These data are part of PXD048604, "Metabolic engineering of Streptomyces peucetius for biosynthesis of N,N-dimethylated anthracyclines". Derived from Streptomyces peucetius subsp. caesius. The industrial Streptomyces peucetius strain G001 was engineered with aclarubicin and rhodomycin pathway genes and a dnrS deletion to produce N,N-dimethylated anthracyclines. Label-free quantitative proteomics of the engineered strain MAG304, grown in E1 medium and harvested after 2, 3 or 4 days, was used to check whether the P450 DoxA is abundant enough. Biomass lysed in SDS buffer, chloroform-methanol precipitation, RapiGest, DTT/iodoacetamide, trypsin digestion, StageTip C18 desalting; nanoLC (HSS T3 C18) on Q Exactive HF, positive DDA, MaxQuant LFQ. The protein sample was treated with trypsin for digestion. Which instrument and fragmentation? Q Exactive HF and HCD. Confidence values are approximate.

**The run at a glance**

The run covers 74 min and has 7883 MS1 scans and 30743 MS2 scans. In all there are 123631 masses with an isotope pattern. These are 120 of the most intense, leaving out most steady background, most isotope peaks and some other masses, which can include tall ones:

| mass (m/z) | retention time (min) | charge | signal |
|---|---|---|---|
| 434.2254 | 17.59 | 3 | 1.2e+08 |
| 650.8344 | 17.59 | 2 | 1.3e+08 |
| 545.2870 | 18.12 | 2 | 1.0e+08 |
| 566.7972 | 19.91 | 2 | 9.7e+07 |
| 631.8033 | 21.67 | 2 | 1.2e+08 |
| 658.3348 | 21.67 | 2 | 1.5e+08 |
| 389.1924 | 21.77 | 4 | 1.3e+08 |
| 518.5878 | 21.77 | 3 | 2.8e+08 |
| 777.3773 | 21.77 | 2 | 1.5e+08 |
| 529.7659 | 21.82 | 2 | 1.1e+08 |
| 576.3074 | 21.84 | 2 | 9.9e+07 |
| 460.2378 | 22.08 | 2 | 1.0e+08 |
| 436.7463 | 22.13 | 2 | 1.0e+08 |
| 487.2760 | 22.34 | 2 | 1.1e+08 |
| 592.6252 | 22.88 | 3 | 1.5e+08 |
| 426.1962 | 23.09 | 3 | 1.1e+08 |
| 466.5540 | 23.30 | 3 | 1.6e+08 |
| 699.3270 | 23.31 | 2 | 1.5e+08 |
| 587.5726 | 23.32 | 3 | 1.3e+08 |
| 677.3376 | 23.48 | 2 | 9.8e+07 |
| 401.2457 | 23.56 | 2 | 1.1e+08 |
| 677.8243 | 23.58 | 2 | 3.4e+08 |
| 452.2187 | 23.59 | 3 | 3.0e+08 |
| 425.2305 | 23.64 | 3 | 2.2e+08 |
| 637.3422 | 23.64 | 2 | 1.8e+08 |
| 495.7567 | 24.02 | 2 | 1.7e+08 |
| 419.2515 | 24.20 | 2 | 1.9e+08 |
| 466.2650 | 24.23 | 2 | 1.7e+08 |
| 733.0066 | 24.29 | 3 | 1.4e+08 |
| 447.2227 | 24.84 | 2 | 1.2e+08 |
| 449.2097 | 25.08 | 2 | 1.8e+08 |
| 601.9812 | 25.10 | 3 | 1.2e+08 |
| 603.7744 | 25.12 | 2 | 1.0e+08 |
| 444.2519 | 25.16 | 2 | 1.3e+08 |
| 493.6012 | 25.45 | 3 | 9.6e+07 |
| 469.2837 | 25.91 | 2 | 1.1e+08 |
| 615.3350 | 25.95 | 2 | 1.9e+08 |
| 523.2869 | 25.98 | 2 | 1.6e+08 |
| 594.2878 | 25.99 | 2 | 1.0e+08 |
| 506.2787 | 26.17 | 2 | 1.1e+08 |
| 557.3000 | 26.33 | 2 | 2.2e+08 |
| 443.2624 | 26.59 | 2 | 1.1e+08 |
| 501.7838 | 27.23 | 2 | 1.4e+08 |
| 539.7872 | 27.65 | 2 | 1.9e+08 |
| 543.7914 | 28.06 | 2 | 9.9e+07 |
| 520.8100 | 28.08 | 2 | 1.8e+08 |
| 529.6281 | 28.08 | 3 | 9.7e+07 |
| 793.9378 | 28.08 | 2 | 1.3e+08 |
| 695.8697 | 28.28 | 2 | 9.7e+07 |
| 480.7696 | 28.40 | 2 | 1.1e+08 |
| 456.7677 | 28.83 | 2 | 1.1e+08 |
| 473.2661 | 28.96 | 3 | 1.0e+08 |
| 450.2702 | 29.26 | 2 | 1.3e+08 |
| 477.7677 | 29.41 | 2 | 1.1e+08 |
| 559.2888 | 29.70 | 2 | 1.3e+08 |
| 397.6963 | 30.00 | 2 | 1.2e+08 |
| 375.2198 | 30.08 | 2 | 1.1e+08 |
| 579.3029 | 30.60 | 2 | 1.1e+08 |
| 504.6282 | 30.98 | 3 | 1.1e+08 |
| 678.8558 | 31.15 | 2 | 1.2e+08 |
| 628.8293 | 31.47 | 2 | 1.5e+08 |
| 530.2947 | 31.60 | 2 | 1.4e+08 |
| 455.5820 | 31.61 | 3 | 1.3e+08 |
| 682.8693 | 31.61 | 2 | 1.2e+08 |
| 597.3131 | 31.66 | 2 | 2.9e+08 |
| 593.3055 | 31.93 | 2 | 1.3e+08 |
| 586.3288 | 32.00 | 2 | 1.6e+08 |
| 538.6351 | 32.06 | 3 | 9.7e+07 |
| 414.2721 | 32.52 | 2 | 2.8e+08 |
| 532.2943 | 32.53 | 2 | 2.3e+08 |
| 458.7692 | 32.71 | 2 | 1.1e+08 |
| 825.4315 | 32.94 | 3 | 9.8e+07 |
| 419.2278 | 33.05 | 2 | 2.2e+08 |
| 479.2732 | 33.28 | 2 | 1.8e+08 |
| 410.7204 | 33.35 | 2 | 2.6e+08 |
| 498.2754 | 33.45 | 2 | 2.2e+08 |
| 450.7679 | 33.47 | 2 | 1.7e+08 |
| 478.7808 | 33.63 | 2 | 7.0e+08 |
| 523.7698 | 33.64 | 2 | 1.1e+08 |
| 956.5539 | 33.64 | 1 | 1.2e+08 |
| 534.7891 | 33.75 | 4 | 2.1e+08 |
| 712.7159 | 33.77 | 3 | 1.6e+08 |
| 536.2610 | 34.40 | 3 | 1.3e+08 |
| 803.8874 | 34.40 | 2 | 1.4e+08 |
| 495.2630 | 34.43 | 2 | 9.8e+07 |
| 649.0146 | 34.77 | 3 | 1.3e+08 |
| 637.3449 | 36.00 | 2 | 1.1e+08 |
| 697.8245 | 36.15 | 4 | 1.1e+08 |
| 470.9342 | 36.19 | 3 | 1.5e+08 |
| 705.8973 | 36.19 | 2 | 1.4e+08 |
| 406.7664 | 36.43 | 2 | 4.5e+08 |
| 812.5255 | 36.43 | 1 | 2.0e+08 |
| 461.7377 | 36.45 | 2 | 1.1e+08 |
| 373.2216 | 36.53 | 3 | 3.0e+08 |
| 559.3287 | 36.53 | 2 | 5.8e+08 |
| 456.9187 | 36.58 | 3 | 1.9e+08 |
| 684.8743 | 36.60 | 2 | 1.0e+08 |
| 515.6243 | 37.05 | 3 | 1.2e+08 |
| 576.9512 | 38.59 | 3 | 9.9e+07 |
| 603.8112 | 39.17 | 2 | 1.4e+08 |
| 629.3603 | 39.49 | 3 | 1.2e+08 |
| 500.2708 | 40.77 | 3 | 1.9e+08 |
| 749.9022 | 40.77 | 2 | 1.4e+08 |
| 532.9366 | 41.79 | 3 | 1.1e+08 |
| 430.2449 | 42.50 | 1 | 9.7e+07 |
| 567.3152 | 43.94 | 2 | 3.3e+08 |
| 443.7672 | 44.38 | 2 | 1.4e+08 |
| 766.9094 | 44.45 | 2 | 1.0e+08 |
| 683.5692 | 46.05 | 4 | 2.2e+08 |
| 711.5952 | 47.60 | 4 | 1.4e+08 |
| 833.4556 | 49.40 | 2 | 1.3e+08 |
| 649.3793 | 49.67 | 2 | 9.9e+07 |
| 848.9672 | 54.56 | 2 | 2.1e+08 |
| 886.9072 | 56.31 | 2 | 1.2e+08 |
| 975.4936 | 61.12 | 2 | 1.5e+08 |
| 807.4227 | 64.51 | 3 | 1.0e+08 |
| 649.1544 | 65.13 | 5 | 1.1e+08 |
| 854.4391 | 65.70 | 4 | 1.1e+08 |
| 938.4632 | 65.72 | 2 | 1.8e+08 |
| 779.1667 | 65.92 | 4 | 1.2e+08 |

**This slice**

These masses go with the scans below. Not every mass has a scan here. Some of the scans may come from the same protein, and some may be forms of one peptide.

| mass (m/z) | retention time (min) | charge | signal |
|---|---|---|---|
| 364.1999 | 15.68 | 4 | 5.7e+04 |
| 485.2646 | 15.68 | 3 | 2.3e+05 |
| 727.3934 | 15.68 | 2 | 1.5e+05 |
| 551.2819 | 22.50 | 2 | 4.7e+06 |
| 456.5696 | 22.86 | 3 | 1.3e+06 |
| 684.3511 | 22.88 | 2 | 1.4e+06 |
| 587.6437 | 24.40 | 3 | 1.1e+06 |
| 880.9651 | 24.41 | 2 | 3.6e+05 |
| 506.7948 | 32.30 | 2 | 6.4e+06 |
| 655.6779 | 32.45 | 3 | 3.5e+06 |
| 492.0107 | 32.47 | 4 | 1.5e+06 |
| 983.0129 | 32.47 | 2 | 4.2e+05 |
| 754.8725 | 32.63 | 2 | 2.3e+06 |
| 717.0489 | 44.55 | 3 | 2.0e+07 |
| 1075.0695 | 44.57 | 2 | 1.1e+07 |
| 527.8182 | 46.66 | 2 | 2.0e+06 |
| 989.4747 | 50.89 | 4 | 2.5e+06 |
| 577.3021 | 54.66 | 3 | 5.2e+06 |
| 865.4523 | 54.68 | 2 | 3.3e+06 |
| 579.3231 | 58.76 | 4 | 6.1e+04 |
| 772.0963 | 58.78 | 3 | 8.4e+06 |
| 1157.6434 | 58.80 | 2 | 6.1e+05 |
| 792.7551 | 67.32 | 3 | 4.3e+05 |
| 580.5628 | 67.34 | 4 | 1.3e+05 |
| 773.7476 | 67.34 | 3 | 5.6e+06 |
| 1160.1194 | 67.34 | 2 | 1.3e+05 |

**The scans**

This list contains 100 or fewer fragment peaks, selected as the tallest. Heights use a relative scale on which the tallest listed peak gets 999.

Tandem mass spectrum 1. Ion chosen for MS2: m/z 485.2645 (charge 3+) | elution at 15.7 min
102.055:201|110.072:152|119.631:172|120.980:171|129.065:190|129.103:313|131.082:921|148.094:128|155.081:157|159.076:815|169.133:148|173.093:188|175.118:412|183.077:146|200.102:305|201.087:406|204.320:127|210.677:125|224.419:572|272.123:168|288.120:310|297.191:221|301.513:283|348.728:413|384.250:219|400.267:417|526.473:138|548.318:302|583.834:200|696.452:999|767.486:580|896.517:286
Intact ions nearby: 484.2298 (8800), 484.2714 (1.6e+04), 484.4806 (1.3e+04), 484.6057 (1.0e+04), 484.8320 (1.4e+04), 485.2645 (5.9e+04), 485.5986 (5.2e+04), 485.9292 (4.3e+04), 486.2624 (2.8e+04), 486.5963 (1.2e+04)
Peptide candidates:
#1 SAEAGAAEAPAKPKR	near certain, 99%
Assigned peaks:
175.118  y1
400.267  y3
696.452  y6
348.728  y6++
767.486  y7
384.250  y7++
896.517  y8
548.318  y11++
583.834  y12++
159.076  b2
288.120  b3
131.082  a2
129.065  internal AG
173.093  internal AE-CO
183.077  internal AE-H2O
200.102  internal AGA
201.087  internal AE
272.123  internal AEA
297.191  internal PAK
102.055  Imm-E

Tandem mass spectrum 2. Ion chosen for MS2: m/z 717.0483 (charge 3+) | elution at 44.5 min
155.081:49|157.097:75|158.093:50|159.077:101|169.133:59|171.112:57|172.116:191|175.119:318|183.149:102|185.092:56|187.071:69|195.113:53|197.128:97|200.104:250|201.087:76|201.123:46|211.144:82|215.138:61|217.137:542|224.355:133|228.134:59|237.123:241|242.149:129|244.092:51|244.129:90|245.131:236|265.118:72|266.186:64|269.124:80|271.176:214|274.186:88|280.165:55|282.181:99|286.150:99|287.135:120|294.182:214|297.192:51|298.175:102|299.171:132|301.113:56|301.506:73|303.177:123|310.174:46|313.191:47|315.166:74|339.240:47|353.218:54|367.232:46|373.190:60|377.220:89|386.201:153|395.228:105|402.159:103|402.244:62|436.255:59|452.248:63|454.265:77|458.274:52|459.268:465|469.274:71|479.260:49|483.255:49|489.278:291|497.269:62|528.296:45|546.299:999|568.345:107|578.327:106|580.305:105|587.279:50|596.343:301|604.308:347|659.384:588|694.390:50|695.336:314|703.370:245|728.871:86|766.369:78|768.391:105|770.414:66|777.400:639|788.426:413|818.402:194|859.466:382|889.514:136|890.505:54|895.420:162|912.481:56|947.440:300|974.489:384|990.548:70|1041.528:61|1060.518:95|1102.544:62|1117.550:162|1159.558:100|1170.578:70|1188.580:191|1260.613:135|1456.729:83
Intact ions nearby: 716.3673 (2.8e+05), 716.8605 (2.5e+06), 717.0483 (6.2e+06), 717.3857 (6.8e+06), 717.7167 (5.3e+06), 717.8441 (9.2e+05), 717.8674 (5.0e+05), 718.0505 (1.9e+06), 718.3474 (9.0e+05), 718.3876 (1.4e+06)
Peptide candidates:
#1 AAGVSPLPPVTGQDAEISGVQR	near certain, 99%
Assigned peaks:
175.119  y1
303.177  y2
402.244  y3
459.268  y4
546.299  y5
659.384  y6
788.426  y7
859.466  y8
974.489  y9
1102.544  y10
1159.558  y11
1260.613  y12
1456.729  y14
728.871  y14++
777.400  y15++
200.104  b3
299.171  b4
386.201  b5
483.255  b6
596.343  b7
889.514  b10
990.548  b11
158.093  y1-NH3
286.150  y2-NH3
528.296  y5-H2O
770.414  y7-H2O
768.391  y15-H2O++
578.327  b7-H2O
271.176  a4
568.345  a7
157.097  internal GV
159.077  internal TG
169.133  internal PV-CO
183.149  internal PL-CO
185.092  internal SP
187.071  internal DA
195.113  internal PP
197.128  internal PV
201.087  internal AE
201.123  internal VT
211.144  internal PL
228.134  internal VQ
244.092  internal QD
244.129  internal GVS
269.124  internal TGQ-H2O
280.165  internal SPL-H2O
287.135  internal TGQ
294.182  internal PPV
298.175  internal SPL
301.113  internal GQD
315.166  internal AGVS
395.228  internal SPLP
402.159  internal TGQD
452.248  internal PPVTG
580.305  internal PPVTGQ

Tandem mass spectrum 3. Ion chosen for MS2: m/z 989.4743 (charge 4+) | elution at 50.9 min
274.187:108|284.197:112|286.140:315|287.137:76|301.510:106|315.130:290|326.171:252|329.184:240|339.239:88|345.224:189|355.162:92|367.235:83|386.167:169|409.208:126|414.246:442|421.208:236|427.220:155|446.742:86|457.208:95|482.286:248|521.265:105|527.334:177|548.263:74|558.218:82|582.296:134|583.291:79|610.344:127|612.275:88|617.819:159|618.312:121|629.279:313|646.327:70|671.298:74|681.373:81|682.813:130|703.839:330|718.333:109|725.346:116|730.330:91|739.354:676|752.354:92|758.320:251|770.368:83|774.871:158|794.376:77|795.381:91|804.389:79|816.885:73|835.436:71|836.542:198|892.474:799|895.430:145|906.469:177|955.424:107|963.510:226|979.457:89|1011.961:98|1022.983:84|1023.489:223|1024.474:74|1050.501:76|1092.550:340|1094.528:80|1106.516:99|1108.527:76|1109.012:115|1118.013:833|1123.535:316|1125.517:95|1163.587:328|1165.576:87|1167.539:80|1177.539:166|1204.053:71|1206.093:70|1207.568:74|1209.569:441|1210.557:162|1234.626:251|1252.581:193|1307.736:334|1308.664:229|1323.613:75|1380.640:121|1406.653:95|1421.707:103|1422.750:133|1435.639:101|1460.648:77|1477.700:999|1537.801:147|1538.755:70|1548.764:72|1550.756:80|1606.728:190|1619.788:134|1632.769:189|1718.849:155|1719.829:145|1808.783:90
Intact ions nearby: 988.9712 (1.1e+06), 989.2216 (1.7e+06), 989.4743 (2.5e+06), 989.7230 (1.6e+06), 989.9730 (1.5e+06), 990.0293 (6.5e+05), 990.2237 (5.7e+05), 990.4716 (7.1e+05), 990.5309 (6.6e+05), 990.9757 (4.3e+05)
Peptide candidates:
#1 LAVEGVEHAWAAGDAAAVPDLTSDEPGAEC(cam)APNAQHAVR as its M+2 isotope	near certain, 99%
Assigned peaks:
274.187  y2
345.224  y3
482.286  y4
610.344  y5
681.373  y6
892.474  y8
446.742  y8++
963.510  y9
1123.535  y10
1252.581  y11
1323.613  y12
1380.640  y13
1606.728  y15
1808.783  y17
955.424  y18++
1011.961  y19++
1118.013  y21++
1167.539  y22++
284.197  b3
835.436  b8
906.469  b9
1092.550  b10
1163.587  b11
582.296  b11++
1234.626  b12
617.819  b12++
646.327  b13++
1406.653  b14
703.839  b14++
1477.700  b15
739.354  b15++
1548.764  b16
774.871  b16++
1619.788  b17
1718.849  b18
1106.516  y10-NH3
1460.648  y14-NH3
1109.012  y21-H2O++
409.208  b8-H2O++
286.140  internal VEG
315.130  internal AAGD
326.171  internal PDL
355.162  internal EPGA
427.220  internal PDLT
629.279  internal PDLTSD

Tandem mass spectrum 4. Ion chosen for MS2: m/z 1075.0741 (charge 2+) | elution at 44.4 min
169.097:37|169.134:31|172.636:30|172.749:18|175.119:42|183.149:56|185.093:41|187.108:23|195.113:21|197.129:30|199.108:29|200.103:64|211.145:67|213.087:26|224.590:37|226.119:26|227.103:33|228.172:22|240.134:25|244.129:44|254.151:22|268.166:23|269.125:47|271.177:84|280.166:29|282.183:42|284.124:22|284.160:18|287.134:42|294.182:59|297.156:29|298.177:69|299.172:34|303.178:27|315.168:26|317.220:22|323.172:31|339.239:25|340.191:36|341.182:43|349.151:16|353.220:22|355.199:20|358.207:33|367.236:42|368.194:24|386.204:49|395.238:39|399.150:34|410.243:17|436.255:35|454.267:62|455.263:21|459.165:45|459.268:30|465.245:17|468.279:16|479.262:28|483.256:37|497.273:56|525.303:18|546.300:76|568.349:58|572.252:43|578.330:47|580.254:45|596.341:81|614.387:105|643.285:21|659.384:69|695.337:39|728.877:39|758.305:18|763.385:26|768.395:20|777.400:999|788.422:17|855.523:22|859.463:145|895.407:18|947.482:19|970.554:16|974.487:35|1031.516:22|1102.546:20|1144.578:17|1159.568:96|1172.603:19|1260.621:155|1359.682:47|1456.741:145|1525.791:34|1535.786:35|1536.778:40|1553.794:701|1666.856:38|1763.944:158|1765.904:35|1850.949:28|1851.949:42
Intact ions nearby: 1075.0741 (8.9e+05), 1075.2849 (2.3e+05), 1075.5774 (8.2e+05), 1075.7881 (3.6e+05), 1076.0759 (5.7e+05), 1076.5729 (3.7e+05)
Same neutral mass as scan 2, at another charge and at about the same time. Recurring here: scan 2's y8, y9, y10, y11, y12, y14, y14++ and y15++.
Peptide candidates:
#1 AAGVSPLPPVTGQDAEISGVQR	near certain, 99%
Assigned peaks:
175.119  y1
303.178  y2
459.268  y4
546.300  y5
659.384  y6
788.422  y7
859.463  y8
974.487  y9
1102.546  y10
1159.568  y11
1260.621  y12
1359.682  y13
1456.741  y14
728.877  y14++
1553.794  y15
777.400  y15++
1763.944  y17
1850.949  y18
200.103  b3
299.172  b4
386.204  b5
483.256  b6
596.341  b7
1535.786  y15-H2O
1536.778  y15-NH3
768.395  y15-H2O++
368.194  b5-H2O
465.245  b6-H2O
578.330  b7-H2O
271.177  a4
358.207  a5
455.263  a6
568.349  a7
169.097  internal VS-H2O
169.134  internal PV-CO
183.149  internal PL-CO
185.093  internal SP
187.108  internal VS
195.113  internal PP
197.129  internal PV
211.145  internal PL
226.119  internal GVS-H2O
244.129  internal GVS
269.125  internal TGQ-H2O
280.166  internal SPL-H2O
284.160  internal VSP
287.134  internal TGQ
294.182  internal PPV
298.177  internal SPL
315.168  internal AGVS
341.182  internal GVSP
355.199  internal PVTG
1851.949  y18 isotope

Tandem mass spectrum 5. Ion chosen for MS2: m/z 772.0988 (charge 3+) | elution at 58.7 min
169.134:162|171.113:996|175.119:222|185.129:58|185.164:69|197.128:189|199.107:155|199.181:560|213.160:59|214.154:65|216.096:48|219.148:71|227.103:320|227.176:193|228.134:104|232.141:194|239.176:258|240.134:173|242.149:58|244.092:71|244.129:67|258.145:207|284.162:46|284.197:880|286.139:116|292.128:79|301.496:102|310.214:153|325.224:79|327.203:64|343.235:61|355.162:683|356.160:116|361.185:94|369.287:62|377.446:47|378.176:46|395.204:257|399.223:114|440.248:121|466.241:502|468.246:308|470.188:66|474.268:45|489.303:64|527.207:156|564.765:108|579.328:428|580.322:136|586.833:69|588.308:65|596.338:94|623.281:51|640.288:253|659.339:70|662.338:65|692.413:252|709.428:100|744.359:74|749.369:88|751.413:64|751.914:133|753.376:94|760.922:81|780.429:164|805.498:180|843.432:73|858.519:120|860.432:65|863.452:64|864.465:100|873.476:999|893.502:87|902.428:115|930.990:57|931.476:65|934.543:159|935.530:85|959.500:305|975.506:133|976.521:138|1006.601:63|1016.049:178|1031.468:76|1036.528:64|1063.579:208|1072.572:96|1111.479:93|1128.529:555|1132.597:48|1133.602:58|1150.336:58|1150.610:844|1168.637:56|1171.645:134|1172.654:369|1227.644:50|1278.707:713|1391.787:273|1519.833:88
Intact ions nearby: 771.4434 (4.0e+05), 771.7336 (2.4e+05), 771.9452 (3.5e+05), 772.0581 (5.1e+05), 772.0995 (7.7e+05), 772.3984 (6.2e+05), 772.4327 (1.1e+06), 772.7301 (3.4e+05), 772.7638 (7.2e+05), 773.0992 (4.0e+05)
Peptide candidates:
#1 AVIIGDPEQIKSEELLLAYGR	near certain, 99%
From: Valine dehydrogenase (OGH68_17450, A0ABY6IAU2)
Assigned peaks:
175.119  y1
232.141  y2
395.204  y3
466.241  y4
579.328  y5
692.413  y6
805.498  y7
934.543  y8
1063.579  y9
1150.610  y10
1278.707  y11
1391.787  y12
873.476  y15++
930.990  y16++
959.500  y17++
1016.049  y18++
171.113  b2
284.197  b3
378.176  y3-NH3
1132.597  y10-H2O
751.914  y13-NH3++
864.465  y15-H2O++
185.129  internal LA
185.164  internal VI-CO
199.107  internal PE-CO
199.181  internal II-CO
213.160  internal VI
214.154  internal QI-CO
227.103  internal PE
227.176  internal II
242.149  internal QI
286.139  internal IGD
292.128  internal AYG
355.162  internal PEQ
399.223  internal IIGD
468.246  internal PEQI
470.188  internal DPEQ
596.338  internal PEQIK
1133.602  y10-H2O isotope
Another precursor seems to contribute: VFNTLGEVLNVPEENANIGER, charge 3, m/z 772.06; its peaks: b3 361.185, y4 474.268, y5 588.308, y8 902.428, y10 1128.529

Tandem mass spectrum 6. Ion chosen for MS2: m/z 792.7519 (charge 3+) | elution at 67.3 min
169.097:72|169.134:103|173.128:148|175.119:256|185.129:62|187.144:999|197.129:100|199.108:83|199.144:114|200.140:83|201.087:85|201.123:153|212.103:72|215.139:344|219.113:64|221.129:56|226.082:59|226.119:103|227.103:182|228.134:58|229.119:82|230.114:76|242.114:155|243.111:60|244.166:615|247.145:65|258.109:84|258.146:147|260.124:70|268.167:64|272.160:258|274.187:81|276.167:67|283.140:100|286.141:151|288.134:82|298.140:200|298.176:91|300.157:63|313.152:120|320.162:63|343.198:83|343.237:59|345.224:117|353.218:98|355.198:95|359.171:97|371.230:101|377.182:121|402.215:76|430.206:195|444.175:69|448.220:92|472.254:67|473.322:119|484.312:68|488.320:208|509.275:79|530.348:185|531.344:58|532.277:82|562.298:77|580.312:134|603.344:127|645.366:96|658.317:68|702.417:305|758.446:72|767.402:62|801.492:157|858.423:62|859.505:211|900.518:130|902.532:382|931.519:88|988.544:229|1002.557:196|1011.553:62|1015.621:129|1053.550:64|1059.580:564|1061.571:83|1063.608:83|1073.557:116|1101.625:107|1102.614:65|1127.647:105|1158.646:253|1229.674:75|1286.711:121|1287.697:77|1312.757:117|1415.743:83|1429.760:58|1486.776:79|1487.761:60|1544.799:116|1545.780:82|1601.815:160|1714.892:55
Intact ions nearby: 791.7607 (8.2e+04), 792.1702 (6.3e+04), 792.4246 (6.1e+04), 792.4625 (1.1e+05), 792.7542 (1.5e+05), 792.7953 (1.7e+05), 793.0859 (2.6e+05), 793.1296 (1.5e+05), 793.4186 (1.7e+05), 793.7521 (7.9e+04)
Peptide candidates:
#1 TLAGTFAIDAEQVAETIDK(cam)AVR	likely, 65%
#2 TLAGTFAIDAEQVAETID(cam)KAVR	long shot, 10%
Assigned peaks, assuming the first:
175.119  y1
274.187  y2
345.224  y3
530.348  y4
645.366  y5
758.446  y6
859.505  y7
988.544  y8
1059.580  y9
1158.646  y10
1286.711  y11
1415.743  y12
1486.776  y13
1601.815  y14
1714.892  y15
215.139  b2
343.198  b4
197.129  b2-H2O
268.167  b3-H2O
187.144  a2
212.103  internal AGT-H2O
230.114  internal AGT
300.157  internal AID
320.162  internal TFA
377.182  internal AGTF
444.175  internal DAEQ

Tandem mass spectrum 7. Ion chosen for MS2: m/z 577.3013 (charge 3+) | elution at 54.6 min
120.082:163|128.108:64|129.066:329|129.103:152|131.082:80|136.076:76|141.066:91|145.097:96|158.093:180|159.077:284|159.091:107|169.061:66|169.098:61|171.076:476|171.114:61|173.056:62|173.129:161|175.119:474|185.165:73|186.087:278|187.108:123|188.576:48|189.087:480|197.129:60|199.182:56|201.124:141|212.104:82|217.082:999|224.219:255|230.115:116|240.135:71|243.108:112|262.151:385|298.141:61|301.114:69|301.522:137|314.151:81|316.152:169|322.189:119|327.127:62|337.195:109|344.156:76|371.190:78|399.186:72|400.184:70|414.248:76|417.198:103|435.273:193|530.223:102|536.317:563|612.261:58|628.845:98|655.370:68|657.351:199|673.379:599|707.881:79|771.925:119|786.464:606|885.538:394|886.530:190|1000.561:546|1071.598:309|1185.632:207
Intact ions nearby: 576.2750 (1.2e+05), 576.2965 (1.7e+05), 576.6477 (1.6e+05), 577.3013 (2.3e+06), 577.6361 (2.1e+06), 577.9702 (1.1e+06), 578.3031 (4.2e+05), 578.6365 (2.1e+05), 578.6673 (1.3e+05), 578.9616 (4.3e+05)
Peptide candidates:
#1 TDVTGANADVLHTLFR	near certain, 99%
From: Valine dehydrogenase (OGH68_17450, A0ABY6IAU2)
Assigned peaks:
175.119  y1
322.189  y2
435.273  y3
536.317  y4
673.379  y5
337.195  y5++
786.464  y6
885.538  y7
1000.561  y8
1071.598  y9
1185.632  y10
628.845  y11++
657.351  y12++
707.881  y13++
217.082  b2
316.152  b3
417.198  b4
158.093  y1-NH3
655.370  y5-H2O
298.141  b3-H2O
399.186  b4-H2O
189.087  a2
129.066  internal GA
131.082  internal TG-CO
141.066  internal TG-H2O
159.077  internal TG
173.129  internal VT-CO
186.087  internal AN
201.124  internal VT
212.104  internal TGA-H2O
230.115  internal TGA
243.108  internal GAN
301.114  internal NAD
344.156  internal TGAN
400.184  internal NADV
120.082  Imm-F

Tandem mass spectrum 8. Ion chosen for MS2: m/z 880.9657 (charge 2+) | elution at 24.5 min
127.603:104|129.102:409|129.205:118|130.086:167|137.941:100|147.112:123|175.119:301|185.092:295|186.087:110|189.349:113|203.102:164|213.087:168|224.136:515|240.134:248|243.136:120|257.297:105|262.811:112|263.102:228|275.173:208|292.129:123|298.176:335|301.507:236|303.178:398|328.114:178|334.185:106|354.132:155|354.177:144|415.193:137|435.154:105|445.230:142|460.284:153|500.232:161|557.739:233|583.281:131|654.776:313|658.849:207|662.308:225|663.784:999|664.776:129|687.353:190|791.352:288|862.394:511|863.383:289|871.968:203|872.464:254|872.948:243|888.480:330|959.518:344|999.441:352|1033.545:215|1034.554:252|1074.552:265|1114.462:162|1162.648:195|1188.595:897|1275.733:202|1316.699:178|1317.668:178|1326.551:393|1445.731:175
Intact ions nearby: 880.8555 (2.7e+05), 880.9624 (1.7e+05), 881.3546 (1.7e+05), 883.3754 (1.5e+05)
Peptide candidates:
#1 TTLEKNDATAQQTLAR	near certain, 99%
Assigned peaks:
175.119  y1
460.284  y4
888.480  y8
959.518  y9
1074.552  y10
1188.595  y11
1316.699  y12
658.849  y12++
1445.731  y13
203.102  b2
445.230  b4
185.092  b2-H2O
298.176  b3-H2O

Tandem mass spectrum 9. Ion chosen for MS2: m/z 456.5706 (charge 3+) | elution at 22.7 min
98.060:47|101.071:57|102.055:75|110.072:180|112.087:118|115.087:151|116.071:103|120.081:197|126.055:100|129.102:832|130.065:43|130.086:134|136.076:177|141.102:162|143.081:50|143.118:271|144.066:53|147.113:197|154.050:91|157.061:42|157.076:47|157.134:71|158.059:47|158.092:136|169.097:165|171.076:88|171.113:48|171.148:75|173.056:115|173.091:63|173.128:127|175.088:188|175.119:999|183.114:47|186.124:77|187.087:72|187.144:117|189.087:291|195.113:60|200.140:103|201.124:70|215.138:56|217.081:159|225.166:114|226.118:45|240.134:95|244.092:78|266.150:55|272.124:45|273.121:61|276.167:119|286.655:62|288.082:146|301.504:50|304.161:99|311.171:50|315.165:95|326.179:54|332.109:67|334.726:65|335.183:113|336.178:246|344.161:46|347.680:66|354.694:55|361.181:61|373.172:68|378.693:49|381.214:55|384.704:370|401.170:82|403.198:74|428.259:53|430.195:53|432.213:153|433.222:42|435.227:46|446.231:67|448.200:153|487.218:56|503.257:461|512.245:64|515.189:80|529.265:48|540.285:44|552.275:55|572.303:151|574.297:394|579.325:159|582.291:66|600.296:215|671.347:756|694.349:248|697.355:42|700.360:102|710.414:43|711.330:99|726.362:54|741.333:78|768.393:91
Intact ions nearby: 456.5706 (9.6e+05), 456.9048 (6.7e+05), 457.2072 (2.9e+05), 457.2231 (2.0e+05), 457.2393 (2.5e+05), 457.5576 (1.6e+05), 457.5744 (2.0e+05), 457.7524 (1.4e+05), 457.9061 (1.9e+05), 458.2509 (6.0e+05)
Peptide candidates:
#1 AKDDGIPPAAAADR	near certain, 99%
From: Valine dehydrogenase (OGH68_17450, A0ABY6IAU2)
Assigned peaks:
175.119  y1
361.181  y3
432.213  y4
503.257  y5
574.297  y6
671.347  y7
336.178  y7++
768.393  y8
384.704  y8++
200.140  b2
315.165  b3
430.195  b4
487.218  b5
600.296  b6
697.355  b7
433.222  b9++
158.092  y1-NH3
273.121  y2-NH3
344.161  y3-NH3
183.114  b2-NH3
582.291  b6-H2O
572.303  a6
240.134  internal PAA
266.150  internal PPA
288.082  internal DDG
311.171  internal PAAA
401.170  internal DDGI
112.087  Imm-R-NH3

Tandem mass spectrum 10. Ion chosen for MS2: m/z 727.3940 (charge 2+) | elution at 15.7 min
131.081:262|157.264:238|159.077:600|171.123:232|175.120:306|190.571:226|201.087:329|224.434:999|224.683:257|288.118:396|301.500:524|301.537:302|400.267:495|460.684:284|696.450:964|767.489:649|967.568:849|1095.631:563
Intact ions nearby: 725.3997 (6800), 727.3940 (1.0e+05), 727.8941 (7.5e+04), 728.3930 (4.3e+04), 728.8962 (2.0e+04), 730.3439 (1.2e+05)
The same neutral mass as scan 1, in a different charge state and at about the same time. The peaks in common include scan 1's b2, b3, y1, y3, y6 and y7.
Peptide candidates:
#1 SAEAGAAEAPAKPKR	near certain, 99%
Assigned peaks:
175.120  y1
400.267  y3
696.450  y6
767.489  y7
967.568  y9
1095.631  y11
159.077  b2
288.118  b3
131.081  a2
201.087  internal AE

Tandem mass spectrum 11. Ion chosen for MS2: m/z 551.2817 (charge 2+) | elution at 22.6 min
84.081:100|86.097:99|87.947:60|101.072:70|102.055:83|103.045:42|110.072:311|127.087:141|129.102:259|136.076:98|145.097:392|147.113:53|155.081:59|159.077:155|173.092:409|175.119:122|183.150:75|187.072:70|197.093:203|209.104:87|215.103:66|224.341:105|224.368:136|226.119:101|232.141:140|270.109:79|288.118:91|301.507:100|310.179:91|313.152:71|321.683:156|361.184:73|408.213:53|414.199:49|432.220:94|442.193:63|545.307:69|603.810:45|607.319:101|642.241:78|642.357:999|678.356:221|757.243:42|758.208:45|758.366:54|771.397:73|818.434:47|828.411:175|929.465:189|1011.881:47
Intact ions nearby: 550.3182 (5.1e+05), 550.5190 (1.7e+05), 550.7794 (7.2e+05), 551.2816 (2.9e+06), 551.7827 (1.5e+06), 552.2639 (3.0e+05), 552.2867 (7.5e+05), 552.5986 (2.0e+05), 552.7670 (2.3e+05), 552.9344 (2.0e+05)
Peptide candidates:
#1 TATGEPLAEGR	near certain, 99%
Assigned peaks:
175.119  y1
232.141  y2
361.184  y3
432.220  y4
545.307  y5
642.357  y6
321.683  y6++
771.397  y7
828.411  y8
929.465  y9
173.092  b2
155.081  b2-H2O
313.152  b4-H2O
442.193  b5-H2O
145.097  a2
159.077  internal TG
187.072  internal GE
270.109  internal TGE-H2O
288.118  internal TGE
86.097  Imm-L/I
102.055  Imm-E

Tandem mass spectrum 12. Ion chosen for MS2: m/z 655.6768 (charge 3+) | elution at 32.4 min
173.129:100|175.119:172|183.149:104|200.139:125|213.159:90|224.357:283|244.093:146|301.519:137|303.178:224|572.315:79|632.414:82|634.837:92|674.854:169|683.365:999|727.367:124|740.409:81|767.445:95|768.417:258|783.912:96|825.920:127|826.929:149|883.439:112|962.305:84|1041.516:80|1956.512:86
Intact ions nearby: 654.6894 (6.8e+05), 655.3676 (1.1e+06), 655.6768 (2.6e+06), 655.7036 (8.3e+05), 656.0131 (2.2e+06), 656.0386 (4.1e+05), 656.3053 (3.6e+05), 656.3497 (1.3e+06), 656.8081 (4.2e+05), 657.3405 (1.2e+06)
Against scan 9, the neutral mass is about 597.32 Da heavier. Recurring here: that scan's b2 and y1. Moved by the same mass, divided by the ion's charge: scan 9's y7++ to 634.837 (y12++ here), y8++ to 683.365 (y13++ here).
Peptide candidates:
#1 AKDDGIPPAAAADRIAEQR	very likely, 90%
From: Valine dehydrogenase (OGH68_17450, A0ABY6IAU2)
Assigned peaks:
175.119  y1
303.178  y2
634.837  y12++
683.365  y13++
768.417  y15++
825.920  y16++
883.439  y17++
200.139  b2
674.854  y13-NH3++

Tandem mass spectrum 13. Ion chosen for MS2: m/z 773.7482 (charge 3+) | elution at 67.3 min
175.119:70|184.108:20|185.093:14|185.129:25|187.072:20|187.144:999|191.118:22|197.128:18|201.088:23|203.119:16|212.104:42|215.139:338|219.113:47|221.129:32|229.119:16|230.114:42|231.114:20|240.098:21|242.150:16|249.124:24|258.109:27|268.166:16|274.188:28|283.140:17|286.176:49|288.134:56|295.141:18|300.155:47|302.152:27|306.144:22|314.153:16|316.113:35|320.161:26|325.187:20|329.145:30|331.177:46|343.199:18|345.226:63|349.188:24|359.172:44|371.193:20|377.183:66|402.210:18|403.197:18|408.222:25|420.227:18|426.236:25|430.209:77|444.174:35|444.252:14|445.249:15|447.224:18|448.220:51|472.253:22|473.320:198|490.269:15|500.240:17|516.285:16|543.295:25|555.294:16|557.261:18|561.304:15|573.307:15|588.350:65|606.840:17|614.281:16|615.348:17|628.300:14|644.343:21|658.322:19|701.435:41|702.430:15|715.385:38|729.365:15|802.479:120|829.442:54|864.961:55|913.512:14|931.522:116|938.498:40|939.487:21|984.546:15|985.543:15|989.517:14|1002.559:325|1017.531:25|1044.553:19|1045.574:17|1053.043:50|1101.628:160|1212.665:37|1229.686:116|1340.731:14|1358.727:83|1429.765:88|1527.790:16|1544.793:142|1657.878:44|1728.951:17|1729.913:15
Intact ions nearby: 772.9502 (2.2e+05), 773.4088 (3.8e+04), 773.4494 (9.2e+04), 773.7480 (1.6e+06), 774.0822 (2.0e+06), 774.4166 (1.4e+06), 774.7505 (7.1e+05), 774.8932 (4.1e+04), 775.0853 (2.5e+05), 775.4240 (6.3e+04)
Peptide candidates:
#1 TLAGTFAIDAEQVAETIDKAVR	near certain, 99%
Assigned peaks:
175.119  y1
274.188  y2
345.226  y3
473.320  y4
588.350  y5
701.435  y6
802.479  y7
931.522  y8
1002.559  y9
1101.628  y10
1229.686  y11
615.348  y11++
1358.727  y12
1429.765  y13
715.385  y13++
1544.793  y14
1657.878  y15
829.442  y15++
864.961  y16++
938.498  y17++
1017.531  y19++
1053.043  y20++
215.139  b2
286.176  b3
343.199  b4
913.512  y8-H2O
984.546  y9-H2O
1212.665  y11-NH3
606.840  y11-NH3++
1340.731  y12-H2O
197.128  b2-H2O
268.166  b3-H2O
325.187  b4-H2O
426.236  b5-H2O
573.307  b6-H2O
644.343  b7-H2O
187.144  a2
185.129  internal LA
187.072  internal DA
191.118  internal FA-CO
201.088  internal AE
212.104  internal AGT-H2O
219.113  internal FA
221.129  internal TF-CO
229.119  internal ID
230.114  internal AGT
231.114  internal TF-H2O
240.098  internal EQ-H2O
242.150  internal LAG
249.124  internal TF
258.109  internal EQ
288.134  internal GTF-H2O
300.155  internal AID
302.152  internal TFA-H2O
306.144  internal GTF
316.113  internal DAE
320.161  internal TFA
329.145  internal AEQ
371.193  internal AIDA
377.183  internal AGTF
444.174  internal DAEQ
447.224  internal FAID
985.543  y9-H2O isotope

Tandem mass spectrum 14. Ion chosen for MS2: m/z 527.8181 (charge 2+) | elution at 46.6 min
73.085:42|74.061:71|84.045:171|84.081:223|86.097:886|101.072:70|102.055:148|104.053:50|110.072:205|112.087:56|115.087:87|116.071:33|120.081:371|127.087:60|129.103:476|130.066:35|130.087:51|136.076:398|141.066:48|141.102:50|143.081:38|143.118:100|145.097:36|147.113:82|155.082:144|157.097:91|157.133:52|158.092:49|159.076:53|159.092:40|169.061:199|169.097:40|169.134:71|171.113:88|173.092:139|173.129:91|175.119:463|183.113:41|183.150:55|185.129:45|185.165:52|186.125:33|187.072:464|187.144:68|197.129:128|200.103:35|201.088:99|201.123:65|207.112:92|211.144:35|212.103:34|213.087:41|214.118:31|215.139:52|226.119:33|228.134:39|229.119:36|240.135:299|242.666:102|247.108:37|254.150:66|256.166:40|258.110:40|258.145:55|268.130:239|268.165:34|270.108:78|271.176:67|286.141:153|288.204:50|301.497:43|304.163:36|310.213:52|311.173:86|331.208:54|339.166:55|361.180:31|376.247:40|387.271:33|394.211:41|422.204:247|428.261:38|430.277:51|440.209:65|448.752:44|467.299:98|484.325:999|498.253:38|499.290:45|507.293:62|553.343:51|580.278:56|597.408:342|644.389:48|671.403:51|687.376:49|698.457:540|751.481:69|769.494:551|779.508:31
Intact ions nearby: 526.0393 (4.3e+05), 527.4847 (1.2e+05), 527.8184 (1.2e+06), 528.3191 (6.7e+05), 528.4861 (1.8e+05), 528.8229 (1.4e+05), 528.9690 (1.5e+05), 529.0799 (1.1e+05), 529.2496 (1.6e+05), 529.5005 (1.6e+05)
Peptide candidates:
#1 EGVATLPVLR	near certain, 99%
Assigned peaks:
175.119  y1
288.204  y2
387.271  y3
484.325  y4
597.408  y5
698.457  y6
769.494  y7
187.072  b2
286.141  b3
158.092  y1-NH3
271.176  y2-NH3
467.299  y4-NH3
751.481  y7-H2O
376.247  y7-H2O++
169.061  b2-H2O
268.130  b3-H2O
339.166  b4-H2O
102.055  a1
159.076  a2
258.145  a3
129.103  internal GV-CO
143.118  internal VA-CO
145.097  internal AT-CO
155.082  internal AT-H2O
157.097  internal GV
169.134  internal PV-CO
171.113  internal VA
173.092  internal AT
183.150  internal LP-CO
187.144  internal TL-CO
197.129  internal PV
211.144  internal LP
215.139  internal TL
228.134  internal GVA
310.213  internal LPV
74.061  Imm-T
84.045  Imm-E-H2O
86.097  Imm-L/I
112.087  Imm-R-NH3

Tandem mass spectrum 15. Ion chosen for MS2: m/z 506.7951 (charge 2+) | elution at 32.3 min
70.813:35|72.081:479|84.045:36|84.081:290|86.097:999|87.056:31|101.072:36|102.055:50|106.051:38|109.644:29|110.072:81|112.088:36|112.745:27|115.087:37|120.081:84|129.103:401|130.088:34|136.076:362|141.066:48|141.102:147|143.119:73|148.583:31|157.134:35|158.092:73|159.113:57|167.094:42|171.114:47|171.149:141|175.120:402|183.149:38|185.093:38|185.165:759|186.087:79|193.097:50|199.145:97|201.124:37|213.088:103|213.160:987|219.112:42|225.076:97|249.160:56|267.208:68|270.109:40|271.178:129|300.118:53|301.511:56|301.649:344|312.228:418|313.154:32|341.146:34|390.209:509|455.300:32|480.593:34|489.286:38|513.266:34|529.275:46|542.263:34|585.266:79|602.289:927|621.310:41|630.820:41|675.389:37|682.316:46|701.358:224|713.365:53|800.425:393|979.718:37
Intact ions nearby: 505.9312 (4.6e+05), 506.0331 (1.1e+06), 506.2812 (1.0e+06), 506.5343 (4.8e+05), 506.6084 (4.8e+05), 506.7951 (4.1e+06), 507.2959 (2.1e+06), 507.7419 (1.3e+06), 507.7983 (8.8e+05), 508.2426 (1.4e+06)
Peptide candidates:
#1 LVVVPDGASR	near certain, 99%
Assigned peaks:
175.120  y1
390.209  y4
602.289  y6
301.649  y6++
701.358  y7
800.425  y8
213.160  b2
312.228  b3
158.092  y1-NH3
585.266  y6-NH3
185.165  a2
171.149  internal VV-CO
185.093  internal PD-CO
199.145  internal VV
213.088  internal PD
270.109  internal PDG
341.146  internal PDGA
72.081  Imm-V
86.097  Imm-L/I
112.088  Imm-R-NH3

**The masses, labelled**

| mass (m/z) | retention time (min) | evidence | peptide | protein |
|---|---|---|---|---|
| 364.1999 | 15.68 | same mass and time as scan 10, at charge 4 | SAEAGAAEAPAKPKR | - |
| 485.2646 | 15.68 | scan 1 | SAEAGAAEAPAKPKR | - |
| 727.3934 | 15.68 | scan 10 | SAEAGAAEAPAKPKR | - |
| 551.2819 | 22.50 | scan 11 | TATGEPLAEGR | - |
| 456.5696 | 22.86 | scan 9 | AKDDGIPPAAAADR | Valine dehydrogenase (A0ABY6IAU2) |
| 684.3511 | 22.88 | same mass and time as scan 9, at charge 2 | AKDDGIPPAAAADR | Valine dehydrogenase (A0ABY6IAU2) |
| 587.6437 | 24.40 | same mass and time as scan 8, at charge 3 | TTLEKNDATAQQTLAR | - |
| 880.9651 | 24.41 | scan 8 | TTLEKNDATAQQTLAR | - |
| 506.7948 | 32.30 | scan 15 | LVVVPDGASR | - |
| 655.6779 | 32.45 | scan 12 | AKDDGIPPAAAADRIAEQR | Valine dehydrogenase (A0ABY6IAU2) |
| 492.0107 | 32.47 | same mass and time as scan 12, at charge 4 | AKDDGIPPAAAADRIAEQR | Valine dehydrogenase (A0ABY6IAU2) |
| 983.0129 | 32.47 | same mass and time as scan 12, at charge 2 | AKDDGIPPAAAADRIAEQR | Valine dehydrogenase (A0ABY6IAU2) |
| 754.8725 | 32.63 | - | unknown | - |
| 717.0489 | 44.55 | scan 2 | AAGVSPLPPVTGQDAEISGVQR | - |
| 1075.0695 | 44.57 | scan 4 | AAGVSPLPPVTGQDAEISGVQR | - |
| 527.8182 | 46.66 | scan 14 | EGVATLPVLR | - |
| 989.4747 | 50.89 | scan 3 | LAVEGVEHAWAAGDAAAVPDLTSDEPGAEC(cam)APNAQHAVR as its M+2 isotope | - |
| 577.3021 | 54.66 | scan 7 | TDVTGANADVLHTLFR | Valine dehydrogenase (A0ABY6IAU2) |
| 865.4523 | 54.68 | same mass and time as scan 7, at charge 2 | TDVTGANADVLHTLFR | Valine dehydrogenase (A0ABY6IAU2) |
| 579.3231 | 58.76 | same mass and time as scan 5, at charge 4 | AVIIGDPEQIKSEELLLAYGR | Valine dehydrogenase (A0ABY6IAU2) |
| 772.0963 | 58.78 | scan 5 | AVIIGDPEQIKSEELLLAYGR | Valine dehydrogenase (A0ABY6IAU2) |
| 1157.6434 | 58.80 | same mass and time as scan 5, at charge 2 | AVIIGDPEQIKSEELLLAYGR | Valine dehydrogenase (A0ABY6IAU2) |
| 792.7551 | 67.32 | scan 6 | TLAGTFAIDAEQVAETIDK(cam)AVR (uncertain) | - |
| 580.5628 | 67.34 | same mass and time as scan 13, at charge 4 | TLAGTFAIDAEQVAETIDKAVR | - |
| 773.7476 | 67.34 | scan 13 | TLAGTFAIDAEQVAETIDKAVR | - |
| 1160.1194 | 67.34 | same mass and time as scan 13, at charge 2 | TLAGTFAIDAEQVAETIDKAVR | - |

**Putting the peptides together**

- Scans 5, 7, 9 and 12: 4 peptides of Valine dehydrogenase (OGH68_17450, A0ABY6IAU2). These scans cover residues 2-17, 92-112 and 338-356 of its 363 residues.